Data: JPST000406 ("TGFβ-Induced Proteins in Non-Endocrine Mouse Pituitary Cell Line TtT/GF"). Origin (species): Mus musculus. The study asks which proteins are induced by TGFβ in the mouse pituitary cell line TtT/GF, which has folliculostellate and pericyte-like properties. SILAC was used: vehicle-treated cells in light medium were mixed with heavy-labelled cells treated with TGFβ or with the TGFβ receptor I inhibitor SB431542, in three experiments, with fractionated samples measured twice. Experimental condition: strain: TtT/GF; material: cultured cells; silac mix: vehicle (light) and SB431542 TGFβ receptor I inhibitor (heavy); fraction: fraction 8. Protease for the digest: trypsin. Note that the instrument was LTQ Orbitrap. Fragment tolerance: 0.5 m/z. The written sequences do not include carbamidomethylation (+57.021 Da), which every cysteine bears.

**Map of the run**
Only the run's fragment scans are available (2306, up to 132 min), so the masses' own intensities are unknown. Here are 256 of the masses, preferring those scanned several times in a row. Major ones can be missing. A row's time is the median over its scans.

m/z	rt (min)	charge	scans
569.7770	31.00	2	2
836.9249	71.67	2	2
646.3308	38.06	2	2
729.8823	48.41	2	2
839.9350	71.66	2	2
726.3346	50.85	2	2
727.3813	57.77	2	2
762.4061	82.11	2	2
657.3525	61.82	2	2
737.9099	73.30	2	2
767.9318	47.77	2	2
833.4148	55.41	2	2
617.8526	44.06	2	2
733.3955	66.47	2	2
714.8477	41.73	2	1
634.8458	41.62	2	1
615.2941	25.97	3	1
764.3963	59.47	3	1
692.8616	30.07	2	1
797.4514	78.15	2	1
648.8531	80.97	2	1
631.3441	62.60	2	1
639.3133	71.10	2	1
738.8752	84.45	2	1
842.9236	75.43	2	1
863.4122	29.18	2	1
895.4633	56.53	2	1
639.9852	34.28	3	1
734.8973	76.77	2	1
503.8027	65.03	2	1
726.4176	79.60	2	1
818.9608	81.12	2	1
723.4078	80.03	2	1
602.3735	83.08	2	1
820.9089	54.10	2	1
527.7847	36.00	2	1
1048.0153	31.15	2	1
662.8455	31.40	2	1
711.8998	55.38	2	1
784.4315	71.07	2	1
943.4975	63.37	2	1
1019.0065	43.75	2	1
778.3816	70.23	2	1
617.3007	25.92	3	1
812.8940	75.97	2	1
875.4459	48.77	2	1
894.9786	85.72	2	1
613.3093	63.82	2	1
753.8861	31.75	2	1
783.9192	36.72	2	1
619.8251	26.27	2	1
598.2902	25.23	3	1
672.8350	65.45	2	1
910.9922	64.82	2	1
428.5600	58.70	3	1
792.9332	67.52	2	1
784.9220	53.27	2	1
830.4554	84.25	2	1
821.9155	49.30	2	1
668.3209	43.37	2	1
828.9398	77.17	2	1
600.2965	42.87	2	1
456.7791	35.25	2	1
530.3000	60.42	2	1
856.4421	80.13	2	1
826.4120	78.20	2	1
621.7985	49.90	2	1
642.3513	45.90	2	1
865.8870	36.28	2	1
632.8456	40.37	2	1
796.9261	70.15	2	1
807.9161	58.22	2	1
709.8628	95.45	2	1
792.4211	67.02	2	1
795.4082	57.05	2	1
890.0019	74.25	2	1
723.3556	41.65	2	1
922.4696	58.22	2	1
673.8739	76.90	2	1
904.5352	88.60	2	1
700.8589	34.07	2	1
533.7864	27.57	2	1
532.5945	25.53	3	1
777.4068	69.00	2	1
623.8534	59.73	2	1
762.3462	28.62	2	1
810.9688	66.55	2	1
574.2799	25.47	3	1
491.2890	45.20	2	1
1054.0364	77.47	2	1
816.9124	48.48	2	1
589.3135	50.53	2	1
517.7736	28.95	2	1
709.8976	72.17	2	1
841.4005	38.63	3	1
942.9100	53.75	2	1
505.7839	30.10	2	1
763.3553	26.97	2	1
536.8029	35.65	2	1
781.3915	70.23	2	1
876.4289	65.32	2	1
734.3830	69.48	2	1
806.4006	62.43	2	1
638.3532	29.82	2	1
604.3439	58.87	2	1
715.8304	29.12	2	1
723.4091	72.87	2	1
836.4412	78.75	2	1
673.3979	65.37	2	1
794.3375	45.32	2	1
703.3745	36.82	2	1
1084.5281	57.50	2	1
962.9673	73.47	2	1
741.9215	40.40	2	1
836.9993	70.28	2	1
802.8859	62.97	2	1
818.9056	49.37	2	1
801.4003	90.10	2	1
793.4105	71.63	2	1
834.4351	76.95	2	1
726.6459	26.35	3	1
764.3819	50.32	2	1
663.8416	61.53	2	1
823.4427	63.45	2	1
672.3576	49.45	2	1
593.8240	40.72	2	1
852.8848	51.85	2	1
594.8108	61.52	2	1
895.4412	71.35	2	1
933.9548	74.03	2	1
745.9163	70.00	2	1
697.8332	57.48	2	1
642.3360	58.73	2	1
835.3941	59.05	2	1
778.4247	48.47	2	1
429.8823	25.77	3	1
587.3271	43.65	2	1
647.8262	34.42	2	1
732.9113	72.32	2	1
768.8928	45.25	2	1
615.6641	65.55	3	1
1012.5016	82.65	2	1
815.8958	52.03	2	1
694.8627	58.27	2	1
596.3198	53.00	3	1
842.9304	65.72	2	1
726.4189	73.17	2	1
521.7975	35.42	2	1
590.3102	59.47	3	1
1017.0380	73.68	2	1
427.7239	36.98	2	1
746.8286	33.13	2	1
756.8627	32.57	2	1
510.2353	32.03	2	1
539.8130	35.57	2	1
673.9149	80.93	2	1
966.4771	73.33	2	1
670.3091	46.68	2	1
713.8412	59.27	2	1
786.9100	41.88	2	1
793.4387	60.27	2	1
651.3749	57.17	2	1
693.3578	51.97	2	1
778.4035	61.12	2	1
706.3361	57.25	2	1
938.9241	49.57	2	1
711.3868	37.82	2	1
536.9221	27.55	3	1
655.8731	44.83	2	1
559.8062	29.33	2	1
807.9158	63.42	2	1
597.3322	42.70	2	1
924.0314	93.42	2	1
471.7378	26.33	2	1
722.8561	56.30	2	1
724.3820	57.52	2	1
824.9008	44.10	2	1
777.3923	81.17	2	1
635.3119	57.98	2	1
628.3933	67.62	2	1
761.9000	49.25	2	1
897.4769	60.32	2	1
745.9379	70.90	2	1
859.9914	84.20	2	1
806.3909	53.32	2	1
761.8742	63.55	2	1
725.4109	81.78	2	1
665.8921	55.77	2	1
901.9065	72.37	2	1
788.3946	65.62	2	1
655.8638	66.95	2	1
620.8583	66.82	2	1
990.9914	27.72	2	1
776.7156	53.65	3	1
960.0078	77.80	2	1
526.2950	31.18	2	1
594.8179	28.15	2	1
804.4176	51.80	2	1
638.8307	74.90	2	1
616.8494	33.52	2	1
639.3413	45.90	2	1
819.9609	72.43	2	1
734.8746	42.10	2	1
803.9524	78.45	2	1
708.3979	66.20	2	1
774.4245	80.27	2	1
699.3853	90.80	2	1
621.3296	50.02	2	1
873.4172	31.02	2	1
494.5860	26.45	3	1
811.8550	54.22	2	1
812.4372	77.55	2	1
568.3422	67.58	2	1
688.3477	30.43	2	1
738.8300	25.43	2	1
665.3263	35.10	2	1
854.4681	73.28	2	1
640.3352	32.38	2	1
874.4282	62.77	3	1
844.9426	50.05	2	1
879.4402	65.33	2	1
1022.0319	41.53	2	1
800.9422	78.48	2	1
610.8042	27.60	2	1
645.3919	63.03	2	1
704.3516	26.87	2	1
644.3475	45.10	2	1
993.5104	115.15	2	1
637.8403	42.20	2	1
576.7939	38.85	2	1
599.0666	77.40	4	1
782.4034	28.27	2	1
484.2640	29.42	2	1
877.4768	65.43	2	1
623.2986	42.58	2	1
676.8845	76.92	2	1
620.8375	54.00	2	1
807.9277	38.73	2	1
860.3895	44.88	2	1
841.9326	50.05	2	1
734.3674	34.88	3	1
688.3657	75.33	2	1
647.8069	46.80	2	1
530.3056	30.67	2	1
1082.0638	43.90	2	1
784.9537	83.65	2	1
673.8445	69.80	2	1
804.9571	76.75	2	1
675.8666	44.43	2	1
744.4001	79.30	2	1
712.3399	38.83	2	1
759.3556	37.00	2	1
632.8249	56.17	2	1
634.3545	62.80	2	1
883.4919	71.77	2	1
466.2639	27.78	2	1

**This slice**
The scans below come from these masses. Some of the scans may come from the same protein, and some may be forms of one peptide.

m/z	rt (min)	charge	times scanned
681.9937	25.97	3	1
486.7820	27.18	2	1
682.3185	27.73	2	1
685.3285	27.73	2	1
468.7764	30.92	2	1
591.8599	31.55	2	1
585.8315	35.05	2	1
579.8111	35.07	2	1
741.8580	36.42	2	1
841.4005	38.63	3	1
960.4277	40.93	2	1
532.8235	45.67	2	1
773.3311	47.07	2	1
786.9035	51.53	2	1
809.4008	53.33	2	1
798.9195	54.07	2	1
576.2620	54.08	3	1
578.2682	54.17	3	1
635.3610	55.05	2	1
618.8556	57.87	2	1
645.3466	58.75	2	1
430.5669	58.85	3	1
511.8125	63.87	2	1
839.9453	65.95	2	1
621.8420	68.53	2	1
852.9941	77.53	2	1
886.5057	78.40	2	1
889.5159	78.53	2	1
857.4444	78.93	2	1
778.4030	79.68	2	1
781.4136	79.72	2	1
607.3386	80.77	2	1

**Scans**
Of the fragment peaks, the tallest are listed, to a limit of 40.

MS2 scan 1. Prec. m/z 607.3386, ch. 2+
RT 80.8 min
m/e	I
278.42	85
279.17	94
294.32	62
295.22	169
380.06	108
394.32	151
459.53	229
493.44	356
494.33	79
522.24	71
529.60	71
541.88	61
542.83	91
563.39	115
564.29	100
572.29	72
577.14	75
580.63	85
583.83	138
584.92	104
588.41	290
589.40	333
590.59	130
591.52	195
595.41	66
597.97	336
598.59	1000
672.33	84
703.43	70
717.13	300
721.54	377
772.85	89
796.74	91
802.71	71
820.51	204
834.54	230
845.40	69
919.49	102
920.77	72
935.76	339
Assignment: MFTLLDVVNR(+6.02) [0.99]
Protein: Chondroitin sulfate proteoglycan 4 (Cspg4, Q8VHY0)
Peak identities: 279.17: b2; 295.22: y2; 394.32: y3; 459.53: y8-18^2; 493.44: y4; 494.33: y4 iso1; 541.88: y9^2; 588.41: b5-18; 598.59: precursor-18^2; 721.54: y6; 820.51: b7; 834.54: y7; 919.49: b8; 935.76: y8

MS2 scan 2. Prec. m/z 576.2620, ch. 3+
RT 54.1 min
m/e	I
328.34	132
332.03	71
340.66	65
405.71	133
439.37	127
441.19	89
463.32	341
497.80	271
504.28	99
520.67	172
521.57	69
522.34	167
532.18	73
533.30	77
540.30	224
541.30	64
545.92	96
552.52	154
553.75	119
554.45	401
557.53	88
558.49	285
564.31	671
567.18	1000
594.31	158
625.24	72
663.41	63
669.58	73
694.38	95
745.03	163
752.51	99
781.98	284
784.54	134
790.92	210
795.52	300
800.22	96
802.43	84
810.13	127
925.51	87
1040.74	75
Assignment: HTTSIFDDFSHYEK [0.99]
Protein: YTH domain-containing family protein 1 (Ythdf1, P59326) (or a close relative)
Peak identities: 332.03: y5^2; 405.71: y6^2; 439.37: y3; 463.32: y7^2; 520.67: y8^2; 522.34: b5-18; 540.30: b5; 541.30: b5 iso1; 567.18: b10-18^2; 594.31: y9^2; 663.41: y5; 694.38: y11^2; 745.03: y12^2; 781.98: b13-18^2; 790.92: b13^2; 795.52: y13^2; 802.43: b7; 925.51: y7

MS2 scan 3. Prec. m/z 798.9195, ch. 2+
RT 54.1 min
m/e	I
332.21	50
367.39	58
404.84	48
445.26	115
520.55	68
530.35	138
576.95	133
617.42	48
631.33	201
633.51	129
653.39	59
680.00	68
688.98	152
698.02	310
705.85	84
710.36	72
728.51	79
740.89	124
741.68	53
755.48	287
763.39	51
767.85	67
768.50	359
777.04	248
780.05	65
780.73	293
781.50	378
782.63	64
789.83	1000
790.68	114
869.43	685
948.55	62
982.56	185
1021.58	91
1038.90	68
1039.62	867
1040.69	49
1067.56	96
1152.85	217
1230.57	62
Assignment: SDELLGLTHTYSVR(+6.02) [0.99]
Protein: Transmembrane 9 superfamily member 1 (Tm9sf1, Q9DBU0)
Peak identities: 332.21: b3; 367.39: y3; 445.26: b4; 520.55: y9^2; 530.35: y4; 576.95: y10^2; 631.33: y5; 633.51: y11^2; 688.98: y12-18^2; 698.02: y12^2; 710.36: b7-18; 728.51: b7; 755.48: y13^2; 768.50: y6; 789.83: precursor-18^2; 869.43: y7; 948.55: b9-18; 982.56: y8; 1021.58: y9-18; 1039.62: y9; 1040.69: y9 iso1; 1067.56: b10; 1152.85: y10; 1230.57: b11

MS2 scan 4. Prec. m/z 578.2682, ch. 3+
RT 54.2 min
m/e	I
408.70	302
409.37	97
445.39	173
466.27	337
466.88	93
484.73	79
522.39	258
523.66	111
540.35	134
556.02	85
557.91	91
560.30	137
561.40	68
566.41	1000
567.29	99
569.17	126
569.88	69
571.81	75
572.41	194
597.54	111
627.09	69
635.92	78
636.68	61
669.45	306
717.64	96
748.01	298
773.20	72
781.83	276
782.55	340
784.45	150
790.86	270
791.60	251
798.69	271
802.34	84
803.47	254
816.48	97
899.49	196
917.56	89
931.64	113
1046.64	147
Against scan 2, this peptide measures about 6.02 Da heavier. The peaks in common include scan 2's b5, b7 and b13^2. Moved by the same mass, divided by the ion's charge: scan 2's y3 to 445.39, y5 to 669.45, y6^2 to 408.70, y7 to 931.64, y7^2 to 466.27.
Assignment: HTTSIFDDFSHYEK(+6.02) [0.99]
Protein: YTH domain-containing family protein 1 (Ythdf1, P59326) (or a close relative)
Peak identities: 408.70: y6^2; 445.39: y3; 466.27: y7^2; 484.73: b12^3; 522.39: b5-18; 540.35: b5; 572.41: precursor-18^3; 597.54: y9^2; 635.92: b11-18^2; 669.45: y5; 717.64: b12-18^2; 748.01: y12^2; 784.45: b7-18; 790.86: b13^2; 798.69: y13^2; 802.34: b7; 816.48: y6; 899.49: b8-18; 917.56: b8; 931.64: y7; 1046.64: y8

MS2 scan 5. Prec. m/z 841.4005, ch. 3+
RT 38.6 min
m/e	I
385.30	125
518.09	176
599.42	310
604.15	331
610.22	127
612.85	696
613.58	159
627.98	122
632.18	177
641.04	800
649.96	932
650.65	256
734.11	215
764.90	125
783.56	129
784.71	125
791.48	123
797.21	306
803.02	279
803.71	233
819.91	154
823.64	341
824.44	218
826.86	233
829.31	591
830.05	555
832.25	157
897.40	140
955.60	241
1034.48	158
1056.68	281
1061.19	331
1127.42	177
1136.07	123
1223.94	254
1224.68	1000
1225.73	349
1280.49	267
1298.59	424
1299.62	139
Assignment: DNGDGTHTVHYTPATDGPYTVAVK(+6.02) [0.90]
Protein: Filamin-C (Flnc, Q8VHX6)
Peak identities: 518.09: b10^2; 599.42: b11^2; 612.85: y12^2; 641.04: b12-18^2; 649.96: b12^2; 734.11: b14^2 or b21^3; 783.56: y7; 897.40: b9; 955.60: y9; 1034.48: b10; 1056.68: y10; 1061.19: y20^2; 1136.07: b22^2; 1224.68: y12; 1225.73: y12 iso1; 1298.59: b12; 1299.62: b12 iso1

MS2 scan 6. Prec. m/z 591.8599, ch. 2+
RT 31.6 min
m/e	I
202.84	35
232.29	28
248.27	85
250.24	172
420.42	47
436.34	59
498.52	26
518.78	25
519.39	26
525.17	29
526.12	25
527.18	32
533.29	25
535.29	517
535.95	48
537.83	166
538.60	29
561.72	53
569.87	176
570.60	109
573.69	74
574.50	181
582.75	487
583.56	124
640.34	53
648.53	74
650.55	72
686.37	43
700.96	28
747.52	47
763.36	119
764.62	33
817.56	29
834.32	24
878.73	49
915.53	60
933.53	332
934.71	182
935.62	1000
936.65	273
Assignment: IK(+6.02)GDIDVSVPK(+6.02) [0.99]
Protein: AHNAK nucleoprotein (Ahnak, E9Q616)
Peak identities: 232.29: y2-18; 248.27: b2; 250.24: y2; 420.42: b4; 436.34: y4; 533.29: b5; 535.29: y5; 582.75: precursor-18^2; 648.53: b6; 650.55: y6; 747.52: b7; 763.36: y7; 817.56: b8-17; 878.73: y8; 915.53: b9-18; 933.53: b9; 934.71: b9 iso1; 935.62: y9; 936.65: y9 iso1

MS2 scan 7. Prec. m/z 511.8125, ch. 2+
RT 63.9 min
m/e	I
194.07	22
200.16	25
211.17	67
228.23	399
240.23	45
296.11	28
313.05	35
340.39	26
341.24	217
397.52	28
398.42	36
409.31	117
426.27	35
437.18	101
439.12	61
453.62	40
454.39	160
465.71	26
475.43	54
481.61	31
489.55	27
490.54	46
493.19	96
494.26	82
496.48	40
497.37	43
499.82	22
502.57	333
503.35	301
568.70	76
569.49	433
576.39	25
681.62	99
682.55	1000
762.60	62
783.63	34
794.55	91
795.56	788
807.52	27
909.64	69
Assignment: LNILDTLSK(+6.02) [0.99]
Protein: 26S proteasome non-ATPase regulatory subunit 2 (Psmd2, Q8VDM4)
Peak identities: 200.16: a2; 211.17: b2-17; 228.23: b2; 240.23: y2; 341.24: b3; 398.42: y7^2; 454.39: y4 or b4; 502.57: precursor-18^2; 569.49: y5; 682.55: y6; 783.63: b7; 795.56: y7; 909.64: y8

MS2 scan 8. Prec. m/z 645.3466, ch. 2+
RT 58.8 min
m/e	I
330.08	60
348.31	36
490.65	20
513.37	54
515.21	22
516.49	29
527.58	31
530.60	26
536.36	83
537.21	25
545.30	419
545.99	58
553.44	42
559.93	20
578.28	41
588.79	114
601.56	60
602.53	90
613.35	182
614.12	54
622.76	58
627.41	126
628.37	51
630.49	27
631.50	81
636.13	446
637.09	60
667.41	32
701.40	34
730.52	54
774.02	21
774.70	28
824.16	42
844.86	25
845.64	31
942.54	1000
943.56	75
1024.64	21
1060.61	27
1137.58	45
Assignment: ISM(+15.99)PDVDLHIK(+6.02) [0.50]; else ISM(+15.99)PDVDLHLK(+6.02) [0.50]
Protein: AHNAK nucleoprotein (Ahnak, E9Q616)
Peak identities for the first candidate: 348.31: b3; 516.49: y4; 536.36: y9-18^2; 545.30: y9^2; 588.79: y10^2; 613.35: y5-18; 631.50: y5; 636.13: precursor-18^2; 730.52: y6; 845.64: y7; 942.54: y8; 943.56: y8 iso1; 1024.64: b9; 1137.58: b10

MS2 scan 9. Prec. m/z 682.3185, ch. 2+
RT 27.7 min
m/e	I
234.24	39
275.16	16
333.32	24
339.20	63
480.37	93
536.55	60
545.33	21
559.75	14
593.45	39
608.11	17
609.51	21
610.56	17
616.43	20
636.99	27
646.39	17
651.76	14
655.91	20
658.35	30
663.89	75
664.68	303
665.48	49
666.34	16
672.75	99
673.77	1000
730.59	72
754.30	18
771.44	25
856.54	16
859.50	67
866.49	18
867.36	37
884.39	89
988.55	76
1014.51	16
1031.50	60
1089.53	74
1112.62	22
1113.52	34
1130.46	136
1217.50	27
Assignment: CNTEEHIFVSK [0.99]
Protein: Lysosome-associated membrane glycoprotein 1 (Lamp1, P11438)
Peak identities: 234.24: y2; 275.16: b2; 333.32: y3; 480.37: y4; 545.33: y9^2; 593.45: y5; 609.51: b10^2; 673.77: precursor-18^2; 730.59: y6; 754.30: b6-17; 771.44: b6; 859.50: y7; 867.36: b7-17; 884.39: b7; 988.55: y8; 1014.51: b8-17; 1031.50: b8; 1089.53: y9; 1112.62: b9-18; 1113.52: b9-17; 1130.46: b9; 1217.50: b10

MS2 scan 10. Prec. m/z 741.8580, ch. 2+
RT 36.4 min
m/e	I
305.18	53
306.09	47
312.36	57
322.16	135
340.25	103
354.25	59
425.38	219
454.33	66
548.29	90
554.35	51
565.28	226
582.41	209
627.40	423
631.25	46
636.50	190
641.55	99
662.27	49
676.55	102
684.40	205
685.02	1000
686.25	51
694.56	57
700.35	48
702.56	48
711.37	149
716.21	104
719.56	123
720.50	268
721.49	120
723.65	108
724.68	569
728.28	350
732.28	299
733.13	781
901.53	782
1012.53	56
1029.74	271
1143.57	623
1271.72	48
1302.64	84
Assignment: NPQNQYPSELMR(+6.02) [0.99]
Protein: DNA replication licensing factor MCM7 (Mcm7, Q61881)
Peak identities: 322.16: b3-18; 340.25: b3; 425.38: y3; 454.33: b4; 565.28: b5-17; 582.41: b5; 627.40: y10-18^2; 636.50: y10^2; 641.55: y5; 685.02: y11^2; 720.50: y6-18; 733.13: precursor-18^2; 901.53: y7; 1012.53: y8-17; 1029.74: y8; 1143.57: y9; 1271.72: y10; 1302.64: b11

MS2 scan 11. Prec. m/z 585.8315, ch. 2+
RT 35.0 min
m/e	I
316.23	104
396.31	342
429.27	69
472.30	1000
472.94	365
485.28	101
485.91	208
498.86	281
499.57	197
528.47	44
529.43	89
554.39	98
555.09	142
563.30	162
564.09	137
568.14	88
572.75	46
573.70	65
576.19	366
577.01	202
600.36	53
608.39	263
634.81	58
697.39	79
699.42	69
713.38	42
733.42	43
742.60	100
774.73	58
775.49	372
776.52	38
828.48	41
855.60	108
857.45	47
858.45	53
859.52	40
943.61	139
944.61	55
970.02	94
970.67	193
Assignment: TVDLK(+6.02)PDWGK(+6.02) [0.99]
Protein: Stress-induced-phosphoprotein 1 (Stip1, Q60864)
Peak identities: 316.23: b3; 396.31: y3; 429.27: b4; 485.91: y8^2; 563.30: b5; 608.39: y5; 742.60: y6; 775.49: b7; 776.52: b7 iso1; 855.60: y7; 943.61: b8-18; 970.67: y8

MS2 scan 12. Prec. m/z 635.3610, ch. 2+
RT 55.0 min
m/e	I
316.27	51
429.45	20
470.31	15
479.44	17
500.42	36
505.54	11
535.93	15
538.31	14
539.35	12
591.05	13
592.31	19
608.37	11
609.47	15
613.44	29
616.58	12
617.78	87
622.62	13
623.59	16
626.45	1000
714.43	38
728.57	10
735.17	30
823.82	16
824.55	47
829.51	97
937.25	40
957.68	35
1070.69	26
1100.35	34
Assignment: QALQDTLALYK(+6.02) [0.99]
Protein: Spectrin beta chain, non-erythrocytic 1 (Sptbn1, Q62261)
Peak identities: 316.27: y2; 500.42: y4; 538.31: b5-18; 613.44: y5; 626.45: precursor-18^2; 714.43: y6; 824.55: b8-17; 829.51: y7; 957.68: y8; 1070.69: y9

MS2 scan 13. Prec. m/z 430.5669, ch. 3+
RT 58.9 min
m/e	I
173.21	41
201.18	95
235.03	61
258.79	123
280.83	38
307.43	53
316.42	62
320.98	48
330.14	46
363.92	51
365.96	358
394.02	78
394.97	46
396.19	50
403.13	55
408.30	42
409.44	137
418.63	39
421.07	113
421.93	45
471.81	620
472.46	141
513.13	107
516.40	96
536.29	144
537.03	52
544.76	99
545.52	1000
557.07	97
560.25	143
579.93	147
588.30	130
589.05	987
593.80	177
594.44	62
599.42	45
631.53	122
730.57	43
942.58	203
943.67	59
Assignment: ISM(+15.99)PDVDLHIK(+6.02) [0.50]; else ISM(+15.99)PDVDLHLK(+6.02) [0.50]
Protein: AHNAK nucleoprotein (Ahnak, E9Q616)
Peak identities for the first candidate: 173.21: a2; 201.18: b2; 258.79: y4^2; 280.83: b5^2; 316.42: y5^2; 363.92: y9^3; 365.96: y6^2; 471.81: y8^2; 513.13: b9^2; 516.40: y4; 536.29: y9-18^2; 545.52: y9^2; 560.25: b5; 579.93: y10-18^2; 589.05: y10^2; 631.53: y5; 730.57: y6; 942.58: y8; 943.67: y8 iso1

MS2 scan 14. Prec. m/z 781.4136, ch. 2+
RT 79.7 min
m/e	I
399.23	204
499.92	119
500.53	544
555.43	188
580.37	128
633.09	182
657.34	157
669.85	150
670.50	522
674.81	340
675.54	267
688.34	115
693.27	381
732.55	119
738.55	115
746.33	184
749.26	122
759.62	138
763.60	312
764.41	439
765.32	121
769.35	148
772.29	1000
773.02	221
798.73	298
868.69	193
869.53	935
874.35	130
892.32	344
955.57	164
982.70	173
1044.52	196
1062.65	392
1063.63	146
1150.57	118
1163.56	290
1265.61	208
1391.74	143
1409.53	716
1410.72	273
Assignment: SFEDTIAQGITFVK(+6.02) [0.99]
Protein: Thioredoxin domain-containing protein 5 (Txndc5, Q91W90)
Peak identities: 399.23: y3; 500.53: y4; 580.37: b5; 670.50: y6; 693.27: b6; 746.33: b7-18; 764.41: b7; 765.32: b7 iso1; 772.29: precursor-18^2; 798.73: y7; 869.53: y8; 874.35: b8-18; 892.32: b8; 982.70: y9; 1044.52: b10-18; 1062.65: b10; 1063.63: b10 iso1; 1163.56: b11; 1391.74: b13-18; 1409.53: b13; 1410.72: b13 iso1

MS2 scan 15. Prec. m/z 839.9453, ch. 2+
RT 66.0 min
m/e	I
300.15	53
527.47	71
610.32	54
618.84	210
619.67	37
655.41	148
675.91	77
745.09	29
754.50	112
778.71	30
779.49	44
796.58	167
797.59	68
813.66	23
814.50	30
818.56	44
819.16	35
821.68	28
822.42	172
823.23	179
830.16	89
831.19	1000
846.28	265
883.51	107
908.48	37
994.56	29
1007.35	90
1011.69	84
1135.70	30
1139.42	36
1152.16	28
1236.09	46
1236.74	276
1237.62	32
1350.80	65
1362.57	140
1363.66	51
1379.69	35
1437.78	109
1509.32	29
Assignment: QLSNPQQEVQNIFK(+6.02) [0.99]
Protein: AP-2 complex subunit alpha-2 (Ap2a2, P17427)
Peak identities: 300.15: y2; 527.47: y4; 618.84: y10^2; 655.41: y5; 675.91: y11^2; 754.50: y6; 779.49: b7-17; 796.58: b7; 797.59: b7 iso1; 831.19: precursor-18^2; 883.51: y7; 908.48: b8-17; 994.56: y8-17; 1011.69: y8; 1135.70: b10-17; 1236.74: y10; 1237.62: y10 iso1; 1350.80: y11; 1362.57: b12-17; 1363.66: b12-17 iso1; 1379.69: b12; 1437.78: y12

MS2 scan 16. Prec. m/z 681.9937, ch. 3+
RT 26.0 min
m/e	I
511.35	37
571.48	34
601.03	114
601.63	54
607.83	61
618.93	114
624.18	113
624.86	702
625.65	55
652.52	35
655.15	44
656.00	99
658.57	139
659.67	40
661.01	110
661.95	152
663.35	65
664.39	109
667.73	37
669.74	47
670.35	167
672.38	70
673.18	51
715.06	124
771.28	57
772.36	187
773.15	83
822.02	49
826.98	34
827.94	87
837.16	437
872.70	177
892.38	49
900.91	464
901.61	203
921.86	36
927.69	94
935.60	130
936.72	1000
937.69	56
Assignment: ATAGAEDTLTHDHVNPSSSK(+6.02) [0.99]
Protein: Dual E2 ubiquitin-conjugating enzyme/E3 ubiquitin-protein ligase BIRC6 (Birc6, O88738)
Peak identities: 511.35: y5; 601.03: y17^3; 607.83: y11^2; 624.86: y18^3; 658.57: y19^3; 661.01: b13^2; 664.39: y12^2; 715.06: y13^2; 772.36: y14^2; 837.16: y15^2; 872.70: y16^2; 900.91: y17^2; 936.72: y18^2

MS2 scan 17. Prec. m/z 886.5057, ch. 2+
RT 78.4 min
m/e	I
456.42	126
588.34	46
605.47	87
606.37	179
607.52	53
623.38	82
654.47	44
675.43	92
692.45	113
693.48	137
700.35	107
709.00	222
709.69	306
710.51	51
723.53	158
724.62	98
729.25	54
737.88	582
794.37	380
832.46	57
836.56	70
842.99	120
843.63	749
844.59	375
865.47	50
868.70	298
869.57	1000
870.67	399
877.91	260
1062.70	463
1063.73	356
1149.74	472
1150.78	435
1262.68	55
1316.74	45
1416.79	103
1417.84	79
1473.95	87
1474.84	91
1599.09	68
Assignment: NALGPGLSPELGPLPALR [0.99]
Protein: Leucine-rich repeat-containing protein 47 (Lrrc47, Q505F5)
Peak identities: 456.42: y4; 605.47: b7-18; 606.37: b7-17; 607.52: b7-17 iso1; 623.38: b7; 692.45: b8-18; 693.48: b8-17; 709.00: y14^2; 723.53: y7; 724.62: y7 iso1; 737.88: y15^2; 794.37: y16^2; 836.56: y8; 1062.70: y10; 1063.73: y10 iso1; 1149.74: y11; 1150.78: y11 iso1; 1262.68: y12; 1316.74: b14; 1416.79: y14; 1417.84: y14 iso1; 1473.95: y15; 1474.84: y15 iso1

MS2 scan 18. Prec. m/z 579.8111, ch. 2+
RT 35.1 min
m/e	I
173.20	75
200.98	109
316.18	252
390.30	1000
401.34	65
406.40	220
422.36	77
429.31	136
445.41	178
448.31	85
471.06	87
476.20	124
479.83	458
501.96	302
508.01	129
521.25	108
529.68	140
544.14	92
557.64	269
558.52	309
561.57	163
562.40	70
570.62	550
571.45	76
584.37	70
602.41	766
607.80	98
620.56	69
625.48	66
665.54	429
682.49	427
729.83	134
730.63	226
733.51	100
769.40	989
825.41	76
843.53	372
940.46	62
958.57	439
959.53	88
Against scan 11, this peptide measures about 12.04 Da lighter. Recurring here: that scan's b3 and b4. Shifted by that mass, divided by the ion's charge: scan 11's y6 to 730.63, y7 to 843.53, y8 to 958.57, y8^2 to 479.83.
Assignment: TVDLKPDWGK [0.99]
Protein: Stress-induced-phosphoprotein 1 (Stip1, Q60864)
Peak identities: 173.20: a2; 316.18: b3; 390.30: y3; 401.34: a4; 422.36: y7^2; 429.31: b4; 471.06: y8-18^2; 479.83: y8^2; 529.68: y9^2; 570.62: precursor-18^2; 584.37: y5-18; 602.41: y5; 730.63: y6; 769.40: b7; 825.41: y7-18; 843.53: y7; 940.46: y8-18; 958.57: y8; 959.53: y8 iso1

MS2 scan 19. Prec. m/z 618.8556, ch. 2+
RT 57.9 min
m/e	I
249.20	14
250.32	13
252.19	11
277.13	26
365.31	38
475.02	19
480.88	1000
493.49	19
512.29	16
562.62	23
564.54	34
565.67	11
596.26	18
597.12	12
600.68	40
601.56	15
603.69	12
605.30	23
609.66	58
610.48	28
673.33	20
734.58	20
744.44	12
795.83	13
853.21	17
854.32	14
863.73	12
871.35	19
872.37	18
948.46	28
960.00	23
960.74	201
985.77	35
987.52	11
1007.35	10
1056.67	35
Assignment: LYPEGLAQLAR(+6.02) [0.99]
Protein: V-type proton ATPase subunit d 1 (Atp6v0d1, P51863)
Peak identities: 277.13: b2; 365.31: y3; 480.88: y9^2; 562.62: y10^2; 564.54: y5; 565.67: y5 iso1; 734.58: y7; 960.74: y9; 985.77: b9; 1056.67: b10

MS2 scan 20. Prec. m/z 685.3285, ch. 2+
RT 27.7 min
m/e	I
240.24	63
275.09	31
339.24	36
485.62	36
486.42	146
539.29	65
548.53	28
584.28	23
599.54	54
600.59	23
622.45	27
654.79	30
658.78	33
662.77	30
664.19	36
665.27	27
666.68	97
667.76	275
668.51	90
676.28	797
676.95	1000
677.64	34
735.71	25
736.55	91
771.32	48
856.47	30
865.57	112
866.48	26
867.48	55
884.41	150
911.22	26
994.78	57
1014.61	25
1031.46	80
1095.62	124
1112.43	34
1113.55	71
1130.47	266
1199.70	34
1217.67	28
Relative to scan 9, the neutral mass is about 6.02 Da heavier. Shared peaks include that scan's b2, b6, b7, b8, b9 and b10. Moved by the same mass: that scan's y2 to 240.24, y3 to 339.24, y4 to 486.42, y5 to 599.54, y6 to 736.55.
Assignment: CNTEEHIFVSK(+6.02) [0.99]
Protein: Lysosome-associated membrane glycoprotein 1 (Lamp1, P11438)
Peak identities: 240.24: y2; 275.09: b2; 339.24: y3; 486.42: y4; 548.53: y9^2; 599.54: y5; 600.59: y5 iso1; 676.28: precursor-18^2; 736.55: y6; 771.32: b6; 856.47: a7; 865.57: y7; 867.48: b7-17; 884.41: b7; 1031.46: b8; 1095.62: y9; 1113.55: b9-17; 1130.47: b9; 1199.70: b10-18; 1217.67: b10

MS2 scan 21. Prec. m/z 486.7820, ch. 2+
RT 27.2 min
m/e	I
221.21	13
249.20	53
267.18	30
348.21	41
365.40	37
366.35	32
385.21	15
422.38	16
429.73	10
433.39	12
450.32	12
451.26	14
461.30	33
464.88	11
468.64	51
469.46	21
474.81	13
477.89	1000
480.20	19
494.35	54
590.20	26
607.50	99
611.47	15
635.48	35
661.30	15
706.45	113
Assignment: EHVIEALR(+6.02) [0.99]
Protein: Large ribosomal subunit protein uL16-like (Rpl10l, P86048) (or a close relative)
Peak identities: 249.20: b2-18; 267.18: b2; 348.21: b3-18; 365.40: y3; 461.30: b4-18; 477.89: precursor-18^2; 494.35: y4; 607.50: y5; 706.45: y6

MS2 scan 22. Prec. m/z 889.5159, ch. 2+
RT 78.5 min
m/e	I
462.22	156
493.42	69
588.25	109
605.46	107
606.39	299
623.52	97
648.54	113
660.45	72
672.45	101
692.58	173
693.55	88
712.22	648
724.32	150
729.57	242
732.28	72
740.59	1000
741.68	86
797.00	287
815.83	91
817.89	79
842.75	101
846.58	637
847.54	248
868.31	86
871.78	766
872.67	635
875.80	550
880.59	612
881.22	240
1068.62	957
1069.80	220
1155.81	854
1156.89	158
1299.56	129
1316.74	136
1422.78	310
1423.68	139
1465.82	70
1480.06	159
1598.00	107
Against scan 17, the neutral mass is about 6.02 Da heavier. Shared peaks include scan 17's b7 and b14. Moved by the same mass: scan 17's y4 to 462.22, y7 to 729.57, y8 to 842.75, y10 to 1068.62, y11 to 1155.81.
Assignment: NALGPGLSPELGPLPALR(+6.02) [0.99]
Protein: Leucine-rich repeat-containing protein 47 (Lrrc47, Q505F5)
Peak identities: 462.22: y4; 493.42: b6-17; 605.46: b7-18; 606.39: b7-17; 623.52: b7; 672.45: y6; 692.58: b8-18; 693.55: b8-18 iso1; 712.22: y14^2; 729.57: y7; 740.59: y15^2; 797.00: y16^2; 842.75: y8; 880.59: precursor-18^2; 1068.62: y10; 1069.80: y10 iso1; 1155.81: y11; 1156.89: y11 iso1; 1316.74: b14; 1422.78: y14; 1423.68: y14 iso1; 1480.06: y15; 1598.00: b17

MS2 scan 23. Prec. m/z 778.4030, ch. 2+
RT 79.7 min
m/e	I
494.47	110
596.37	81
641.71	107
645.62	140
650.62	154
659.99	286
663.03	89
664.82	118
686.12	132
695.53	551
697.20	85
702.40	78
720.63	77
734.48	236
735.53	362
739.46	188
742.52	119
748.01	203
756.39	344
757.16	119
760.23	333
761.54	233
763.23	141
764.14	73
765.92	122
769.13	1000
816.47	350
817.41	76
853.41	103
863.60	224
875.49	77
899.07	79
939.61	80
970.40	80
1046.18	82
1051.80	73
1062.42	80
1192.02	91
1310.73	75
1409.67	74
Compared with scan 14, the neutral mass is about 6.02 Da lighter. Recurring here: scan 14's b10 and b13. Moved by the same mass: that scan's y4 to 494.47, y8 to 863.60.
Assignment: SFEDTIAQGITFVK [0.99]
Protein: Thioredoxin domain-containing protein 5 (Txndc5, Q91W90)
Peak identities: 494.47: y4; 769.13: precursor-18^2; 863.60: y8; 875.49: b8-17; 1062.42: b10; 1310.73: b12; 1409.67: b13

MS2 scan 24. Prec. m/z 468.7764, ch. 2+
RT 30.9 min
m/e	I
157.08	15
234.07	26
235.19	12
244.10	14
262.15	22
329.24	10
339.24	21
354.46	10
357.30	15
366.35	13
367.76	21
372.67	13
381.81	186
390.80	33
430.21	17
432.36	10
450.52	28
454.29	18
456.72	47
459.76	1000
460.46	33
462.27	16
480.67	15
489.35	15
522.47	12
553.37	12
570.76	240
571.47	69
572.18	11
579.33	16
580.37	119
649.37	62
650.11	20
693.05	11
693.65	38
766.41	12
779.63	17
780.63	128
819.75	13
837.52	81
Assignment: VGSLDVNVK(+6.02) [0.99]
Protein: AHNAK nucleoprotein (Ahnak, E9Q616)
Peak identities: 339.24: b4-18; 381.81: y7-18^2; 390.80: y7^2; 459.76: precursor-18^2; 571.47: b6; 580.37: y5; 693.65: y6; 780.63: y7; 837.52: y8

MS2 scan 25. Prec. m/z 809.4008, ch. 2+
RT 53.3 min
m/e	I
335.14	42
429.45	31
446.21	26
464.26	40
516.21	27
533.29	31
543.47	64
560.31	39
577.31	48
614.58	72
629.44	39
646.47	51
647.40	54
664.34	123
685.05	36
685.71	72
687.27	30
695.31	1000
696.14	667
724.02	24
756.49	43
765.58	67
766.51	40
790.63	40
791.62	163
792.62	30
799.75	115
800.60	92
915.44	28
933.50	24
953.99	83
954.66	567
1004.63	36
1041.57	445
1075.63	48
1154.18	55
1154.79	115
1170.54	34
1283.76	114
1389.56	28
Assignment: NGYELSPTAAANFTR(+6.02) [0.99]
Protein: Proteasome subunit beta type-2 (Psmb2, Q9R1P3)
Peak identities: 335.14: b3; 446.21: b4-18; 464.26: b4; 543.47: y4; 560.31: b5-17; 577.31: b5; 614.58: y5; 646.47: b6-18; 647.40: b6-17; 664.34: b6; 724.02: y13^2; 756.49: y7; 915.44: b9-18; 933.50: b9; 954.66: y9; 1004.63: b10; 1041.57: y10; 1075.63: b11; 1154.79: y11; 1283.76: y12

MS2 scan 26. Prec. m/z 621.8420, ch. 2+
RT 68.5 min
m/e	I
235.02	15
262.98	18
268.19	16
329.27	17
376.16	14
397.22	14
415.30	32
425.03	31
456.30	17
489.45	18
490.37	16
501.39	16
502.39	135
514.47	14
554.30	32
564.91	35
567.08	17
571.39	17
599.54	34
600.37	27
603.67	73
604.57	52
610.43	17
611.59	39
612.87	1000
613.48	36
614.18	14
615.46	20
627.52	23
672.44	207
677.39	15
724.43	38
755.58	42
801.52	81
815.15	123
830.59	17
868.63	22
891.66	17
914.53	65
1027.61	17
Assignment: QSILEGLSFSR(+6.02) [0.99]
Protein: Constitutive coactivator of PPAR-gamma-like protein 1 (FAM120A, Q6A0A9)
Peak identities: 268.19: y2; 415.30: y3; 502.39: y4; 554.30: b5-17; 571.39: b5; 612.87: precursor-18^2; 672.44: y6; 724.43: b7-17; 801.52: y7; 914.53: y8

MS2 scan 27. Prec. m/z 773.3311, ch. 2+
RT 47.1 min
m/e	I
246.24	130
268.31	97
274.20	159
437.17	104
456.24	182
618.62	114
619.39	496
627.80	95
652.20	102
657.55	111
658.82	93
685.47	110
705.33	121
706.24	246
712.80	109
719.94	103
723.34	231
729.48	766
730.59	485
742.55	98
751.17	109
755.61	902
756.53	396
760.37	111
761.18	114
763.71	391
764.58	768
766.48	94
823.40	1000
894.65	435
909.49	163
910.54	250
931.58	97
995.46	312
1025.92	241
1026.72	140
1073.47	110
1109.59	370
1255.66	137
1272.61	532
Assignment: CIYNTAGFYCDR(+6.02) [0.99]
Protein: Laminin subunit gamma-1 (Lamc1, P02468)
Peak identities: 246.24: a2; 274.20: b2; 437.17: b3; 456.24: y3; 619.39: y4; 627.80: y10-18^2; 652.20: b5; 705.33: b6-18; 723.34: b6; 764.58: precursor-18^2; 766.48: y5; 823.40: y6; 894.65: y7; 909.49: b8-18; 995.46: y8; 1073.47: b9-17; 1109.59: y9; 1255.66: y10-17; 1272.61: y10

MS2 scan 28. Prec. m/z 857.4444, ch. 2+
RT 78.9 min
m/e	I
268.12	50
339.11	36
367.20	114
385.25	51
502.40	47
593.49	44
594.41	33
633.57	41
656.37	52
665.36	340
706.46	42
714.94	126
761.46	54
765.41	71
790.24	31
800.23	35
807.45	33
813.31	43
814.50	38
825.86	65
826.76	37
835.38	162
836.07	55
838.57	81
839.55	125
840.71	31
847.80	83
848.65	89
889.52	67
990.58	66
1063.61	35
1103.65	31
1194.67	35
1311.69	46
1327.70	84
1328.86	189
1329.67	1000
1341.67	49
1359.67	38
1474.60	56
Assignment: ALTVPELTQQMFDSK(+6.02) [0.99]
Protein: Tubulin beta-2A chain (Tubb2a, Q7TMM9) (or a close relative)
Peak identities: 268.12: b3-18; 367.20: b4-18; 385.25: b4; 502.40: y4; 593.49: b6-18; 633.57: y5; 665.36: y11^2; 706.46: b7-18; 714.94: y12^2; 761.46: y6; 765.41: y13^2; 807.45: b8-18; 848.65: precursor-18^2; 889.52: y7; 990.58: y8; 1063.61: b10-18; 1103.65: y9; 1194.67: b11-18; 1311.69: y11-18; 1329.67: y11; 1341.67: b12-18; 1359.67: b12

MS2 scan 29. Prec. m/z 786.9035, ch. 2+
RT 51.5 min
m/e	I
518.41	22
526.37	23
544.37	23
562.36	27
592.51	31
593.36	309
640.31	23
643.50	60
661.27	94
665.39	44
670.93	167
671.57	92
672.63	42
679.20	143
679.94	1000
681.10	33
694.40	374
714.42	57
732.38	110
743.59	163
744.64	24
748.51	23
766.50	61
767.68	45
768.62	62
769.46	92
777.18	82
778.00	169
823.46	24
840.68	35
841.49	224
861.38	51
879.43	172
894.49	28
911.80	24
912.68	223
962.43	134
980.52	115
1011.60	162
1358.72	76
Assignment: ITPSYVAFTPEGER(+6.02) [0.90]
Protein: Endoplasmic reticulum chaperone BiP (Hspa5, P20029)
Peak identities: 544.37: b5-18; 562.36: b5; 593.36: y5; 643.50: b6-18; 661.27: b6; 670.93: y12-18^2; 679.94: y12^2; 694.40: y6; 714.42: b7-18; 732.38: b7; 778.00: precursor-18^2; 823.46: y7-18; 841.49: y7; 861.38: b8-18; 879.43: b8; 894.49: y8-18; 912.68: y8; 962.43: b9-18; 980.52: b9; 1011.60: y9; 1358.72: y12

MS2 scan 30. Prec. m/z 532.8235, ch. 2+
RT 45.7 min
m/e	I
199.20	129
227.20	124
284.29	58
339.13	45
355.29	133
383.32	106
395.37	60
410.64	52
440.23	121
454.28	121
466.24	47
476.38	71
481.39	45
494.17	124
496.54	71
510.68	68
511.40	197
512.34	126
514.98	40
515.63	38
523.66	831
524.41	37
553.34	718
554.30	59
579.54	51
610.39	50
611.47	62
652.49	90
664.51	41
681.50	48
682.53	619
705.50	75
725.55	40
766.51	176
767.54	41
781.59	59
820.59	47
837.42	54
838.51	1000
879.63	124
Assignment: LLGVEGTTLR(+6.02) [0.99]
Protein: Unconventional myosin-Ic (Myo1c, Q9WTI7)
Peak identities: 199.20: a2; 227.20: b2; 284.29: b3; 355.29: a4; 383.32: b4; 395.37: y3; 476.38: y9^2; 523.66: precursor-18^2; 553.34: y5; 554.30: y5 iso1; 652.49: b7-18; 664.51: y6-18; 682.53: y6; 781.59: y7; 820.59: y8-18; 838.51: y8

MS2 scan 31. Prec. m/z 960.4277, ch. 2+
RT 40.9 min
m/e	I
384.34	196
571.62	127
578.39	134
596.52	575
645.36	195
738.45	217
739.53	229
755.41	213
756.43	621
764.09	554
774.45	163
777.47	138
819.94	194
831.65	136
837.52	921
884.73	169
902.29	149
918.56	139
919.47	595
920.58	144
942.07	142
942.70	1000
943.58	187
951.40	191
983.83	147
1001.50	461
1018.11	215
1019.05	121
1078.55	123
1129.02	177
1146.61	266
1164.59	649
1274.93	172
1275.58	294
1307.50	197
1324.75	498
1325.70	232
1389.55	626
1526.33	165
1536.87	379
Assignment: FVFHNEQVYCPDCAK(+6.02) [0.99]
Protein: Four and a half LIM domains protein 1 (Fhl1, P97447)
Peak identities: 384.34: y3; 578.39: y5-18; 596.52: y5; 645.36: b5; 738.45: y6-18; 756.43: y6; 764.09: y12^2; 774.45: b6; 837.52: y13^2; 919.47: y7; 920.58: y7 iso1; 951.40: precursor-18^2; 1001.50: b8; 1146.61: y9; 1164.59: b9; 1275.58: y10; 1324.75: b10; 1325.70: b10 iso1; 1389.55: y11; 1536.87: b12

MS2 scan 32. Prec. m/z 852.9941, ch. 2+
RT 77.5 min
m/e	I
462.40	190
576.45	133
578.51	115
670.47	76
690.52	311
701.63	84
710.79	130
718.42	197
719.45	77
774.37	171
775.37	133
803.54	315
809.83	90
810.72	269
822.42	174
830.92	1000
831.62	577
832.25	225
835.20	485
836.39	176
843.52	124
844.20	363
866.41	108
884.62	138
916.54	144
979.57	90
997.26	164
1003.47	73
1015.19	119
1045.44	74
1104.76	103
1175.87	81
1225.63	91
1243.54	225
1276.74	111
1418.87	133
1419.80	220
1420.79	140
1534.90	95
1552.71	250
Assignment: ESVLTATSILNNPIVK(+6.02) [0.99]
Protein: DBIRD complex subunit ZNF326 (Znf326, O88291)
Peak identities: 462.40: y4; 576.45: y5; 690.52: y6; 803.54: y7; 844.20: precursor-18^2; 884.62: b9-18; 916.54: y8; 1003.47: y9; 1104.76: y10; 1175.87: y11; 1225.63: b12-18; 1243.54: b12; 1276.74: y12; 1534.90: b15-18; 1552.71: b15

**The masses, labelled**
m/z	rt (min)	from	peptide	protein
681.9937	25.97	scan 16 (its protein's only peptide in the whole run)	ATAGAEDTLTHDHVNPSSSK(+6.02)	Birc6 (rests on one peptide)
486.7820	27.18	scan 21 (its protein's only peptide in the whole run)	EHVIEALR(+6.02)	Rpl10l (or a close relative) (rests on one peptide)
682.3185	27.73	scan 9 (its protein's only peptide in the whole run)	CNTEEHIFVSK	Lamp1 (rests on one peptide)
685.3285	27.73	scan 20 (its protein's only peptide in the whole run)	CNTEEHIFVSK(+6.02)	Lamp1 (rests on one peptide)
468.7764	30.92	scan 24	VGSLDVNVK(+6.02)	Ahnak
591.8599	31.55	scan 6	IK(+6.02)GDIDVSVPK(+6.02)	Ahnak
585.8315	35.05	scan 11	TVDLK(+6.02)PDWGK(+6.02)	Stip1
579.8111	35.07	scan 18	TVDLKPDWGK	Stip1
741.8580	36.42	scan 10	NPQNQYPSELMR(+6.02)	Mcm7
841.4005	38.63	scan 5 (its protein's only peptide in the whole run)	DNGDGTHTVHYTPATDGPYTVAVK(+6.02)	Flnc (rests on one peptide)
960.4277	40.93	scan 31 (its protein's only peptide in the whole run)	FVFHNEQVYCPDCAK(+6.02)	Fhl1 (rests on one peptide)
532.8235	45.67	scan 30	LLGVEGTTLR(+6.02)	Myo1c
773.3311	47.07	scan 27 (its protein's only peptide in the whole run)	CIYNTAGFYCDR(+6.02)	Lamc1 (rests on one peptide)
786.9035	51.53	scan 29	ITPSYVAFTPEGER(+6.02)	Hspa5
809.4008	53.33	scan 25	NGYELSPTAAANFTR(+6.02)	Psmb2
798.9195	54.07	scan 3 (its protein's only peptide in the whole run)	SDELLGLTHTYSVR(+6.02)	Tm9sf1 (rests on one peptide)
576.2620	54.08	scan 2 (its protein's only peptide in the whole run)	HTTSIFDDFSHYEK	Ythdf1 (or a close relative) (rests on one peptide)
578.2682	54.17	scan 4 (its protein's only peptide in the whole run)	HTTSIFDDFSHYEK(+6.02)	Ythdf1 (or a close relative) (rests on one peptide)
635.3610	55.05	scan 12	QALQDTLALYK(+6.02)	Sptbn1
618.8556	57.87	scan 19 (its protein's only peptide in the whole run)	LYPEGLAQLAR(+6.02)	Atp6v0d1 (rests on one peptide)
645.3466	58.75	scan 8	ISM(+15.99)PDVDLHIK(+6.02) (I or L uncertain)	Ahnak
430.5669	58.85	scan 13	ISM(+15.99)PDVDLHIK(+6.02) (I or L uncertain)	Ahnak
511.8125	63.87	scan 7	LNILDTLSK(+6.02)	Psmd2
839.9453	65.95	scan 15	QLSNPQQEVQNIFK(+6.02)	Ap2a2
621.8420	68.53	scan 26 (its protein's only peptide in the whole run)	QSILEGLSFSR(+6.02)	FAM120A (rests on one peptide)
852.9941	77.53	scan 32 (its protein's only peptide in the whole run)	ESVLTATSILNNPIVK(+6.02)	Znf326 (rests on one peptide)
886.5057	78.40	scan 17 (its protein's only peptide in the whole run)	NALGPGLSPELGPLPALR	Lrrc47 (rests on one peptide)
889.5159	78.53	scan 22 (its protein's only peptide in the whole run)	NALGPGLSPELGPLPALR(+6.02)	Lrrc47 (rests on one peptide)
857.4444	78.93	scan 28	ALTVPELTQQMFDSK(+6.02)	Tubb2a (or a close relative)
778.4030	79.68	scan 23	SFEDTIAQGITFVK	Txndc5
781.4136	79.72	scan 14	SFEDTIAQGITFVK(+6.02)	Txndc5
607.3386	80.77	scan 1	MFTLLDVVNR(+6.02)	Cspg4

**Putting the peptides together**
- Scans 6, 8, 13 and 24: 3 peptides of AHNAK nucleoprotein (Ahnak, E9Q616). These scans cover residues 255-263, 698-708 and 2310-2320 of its 5656 residues.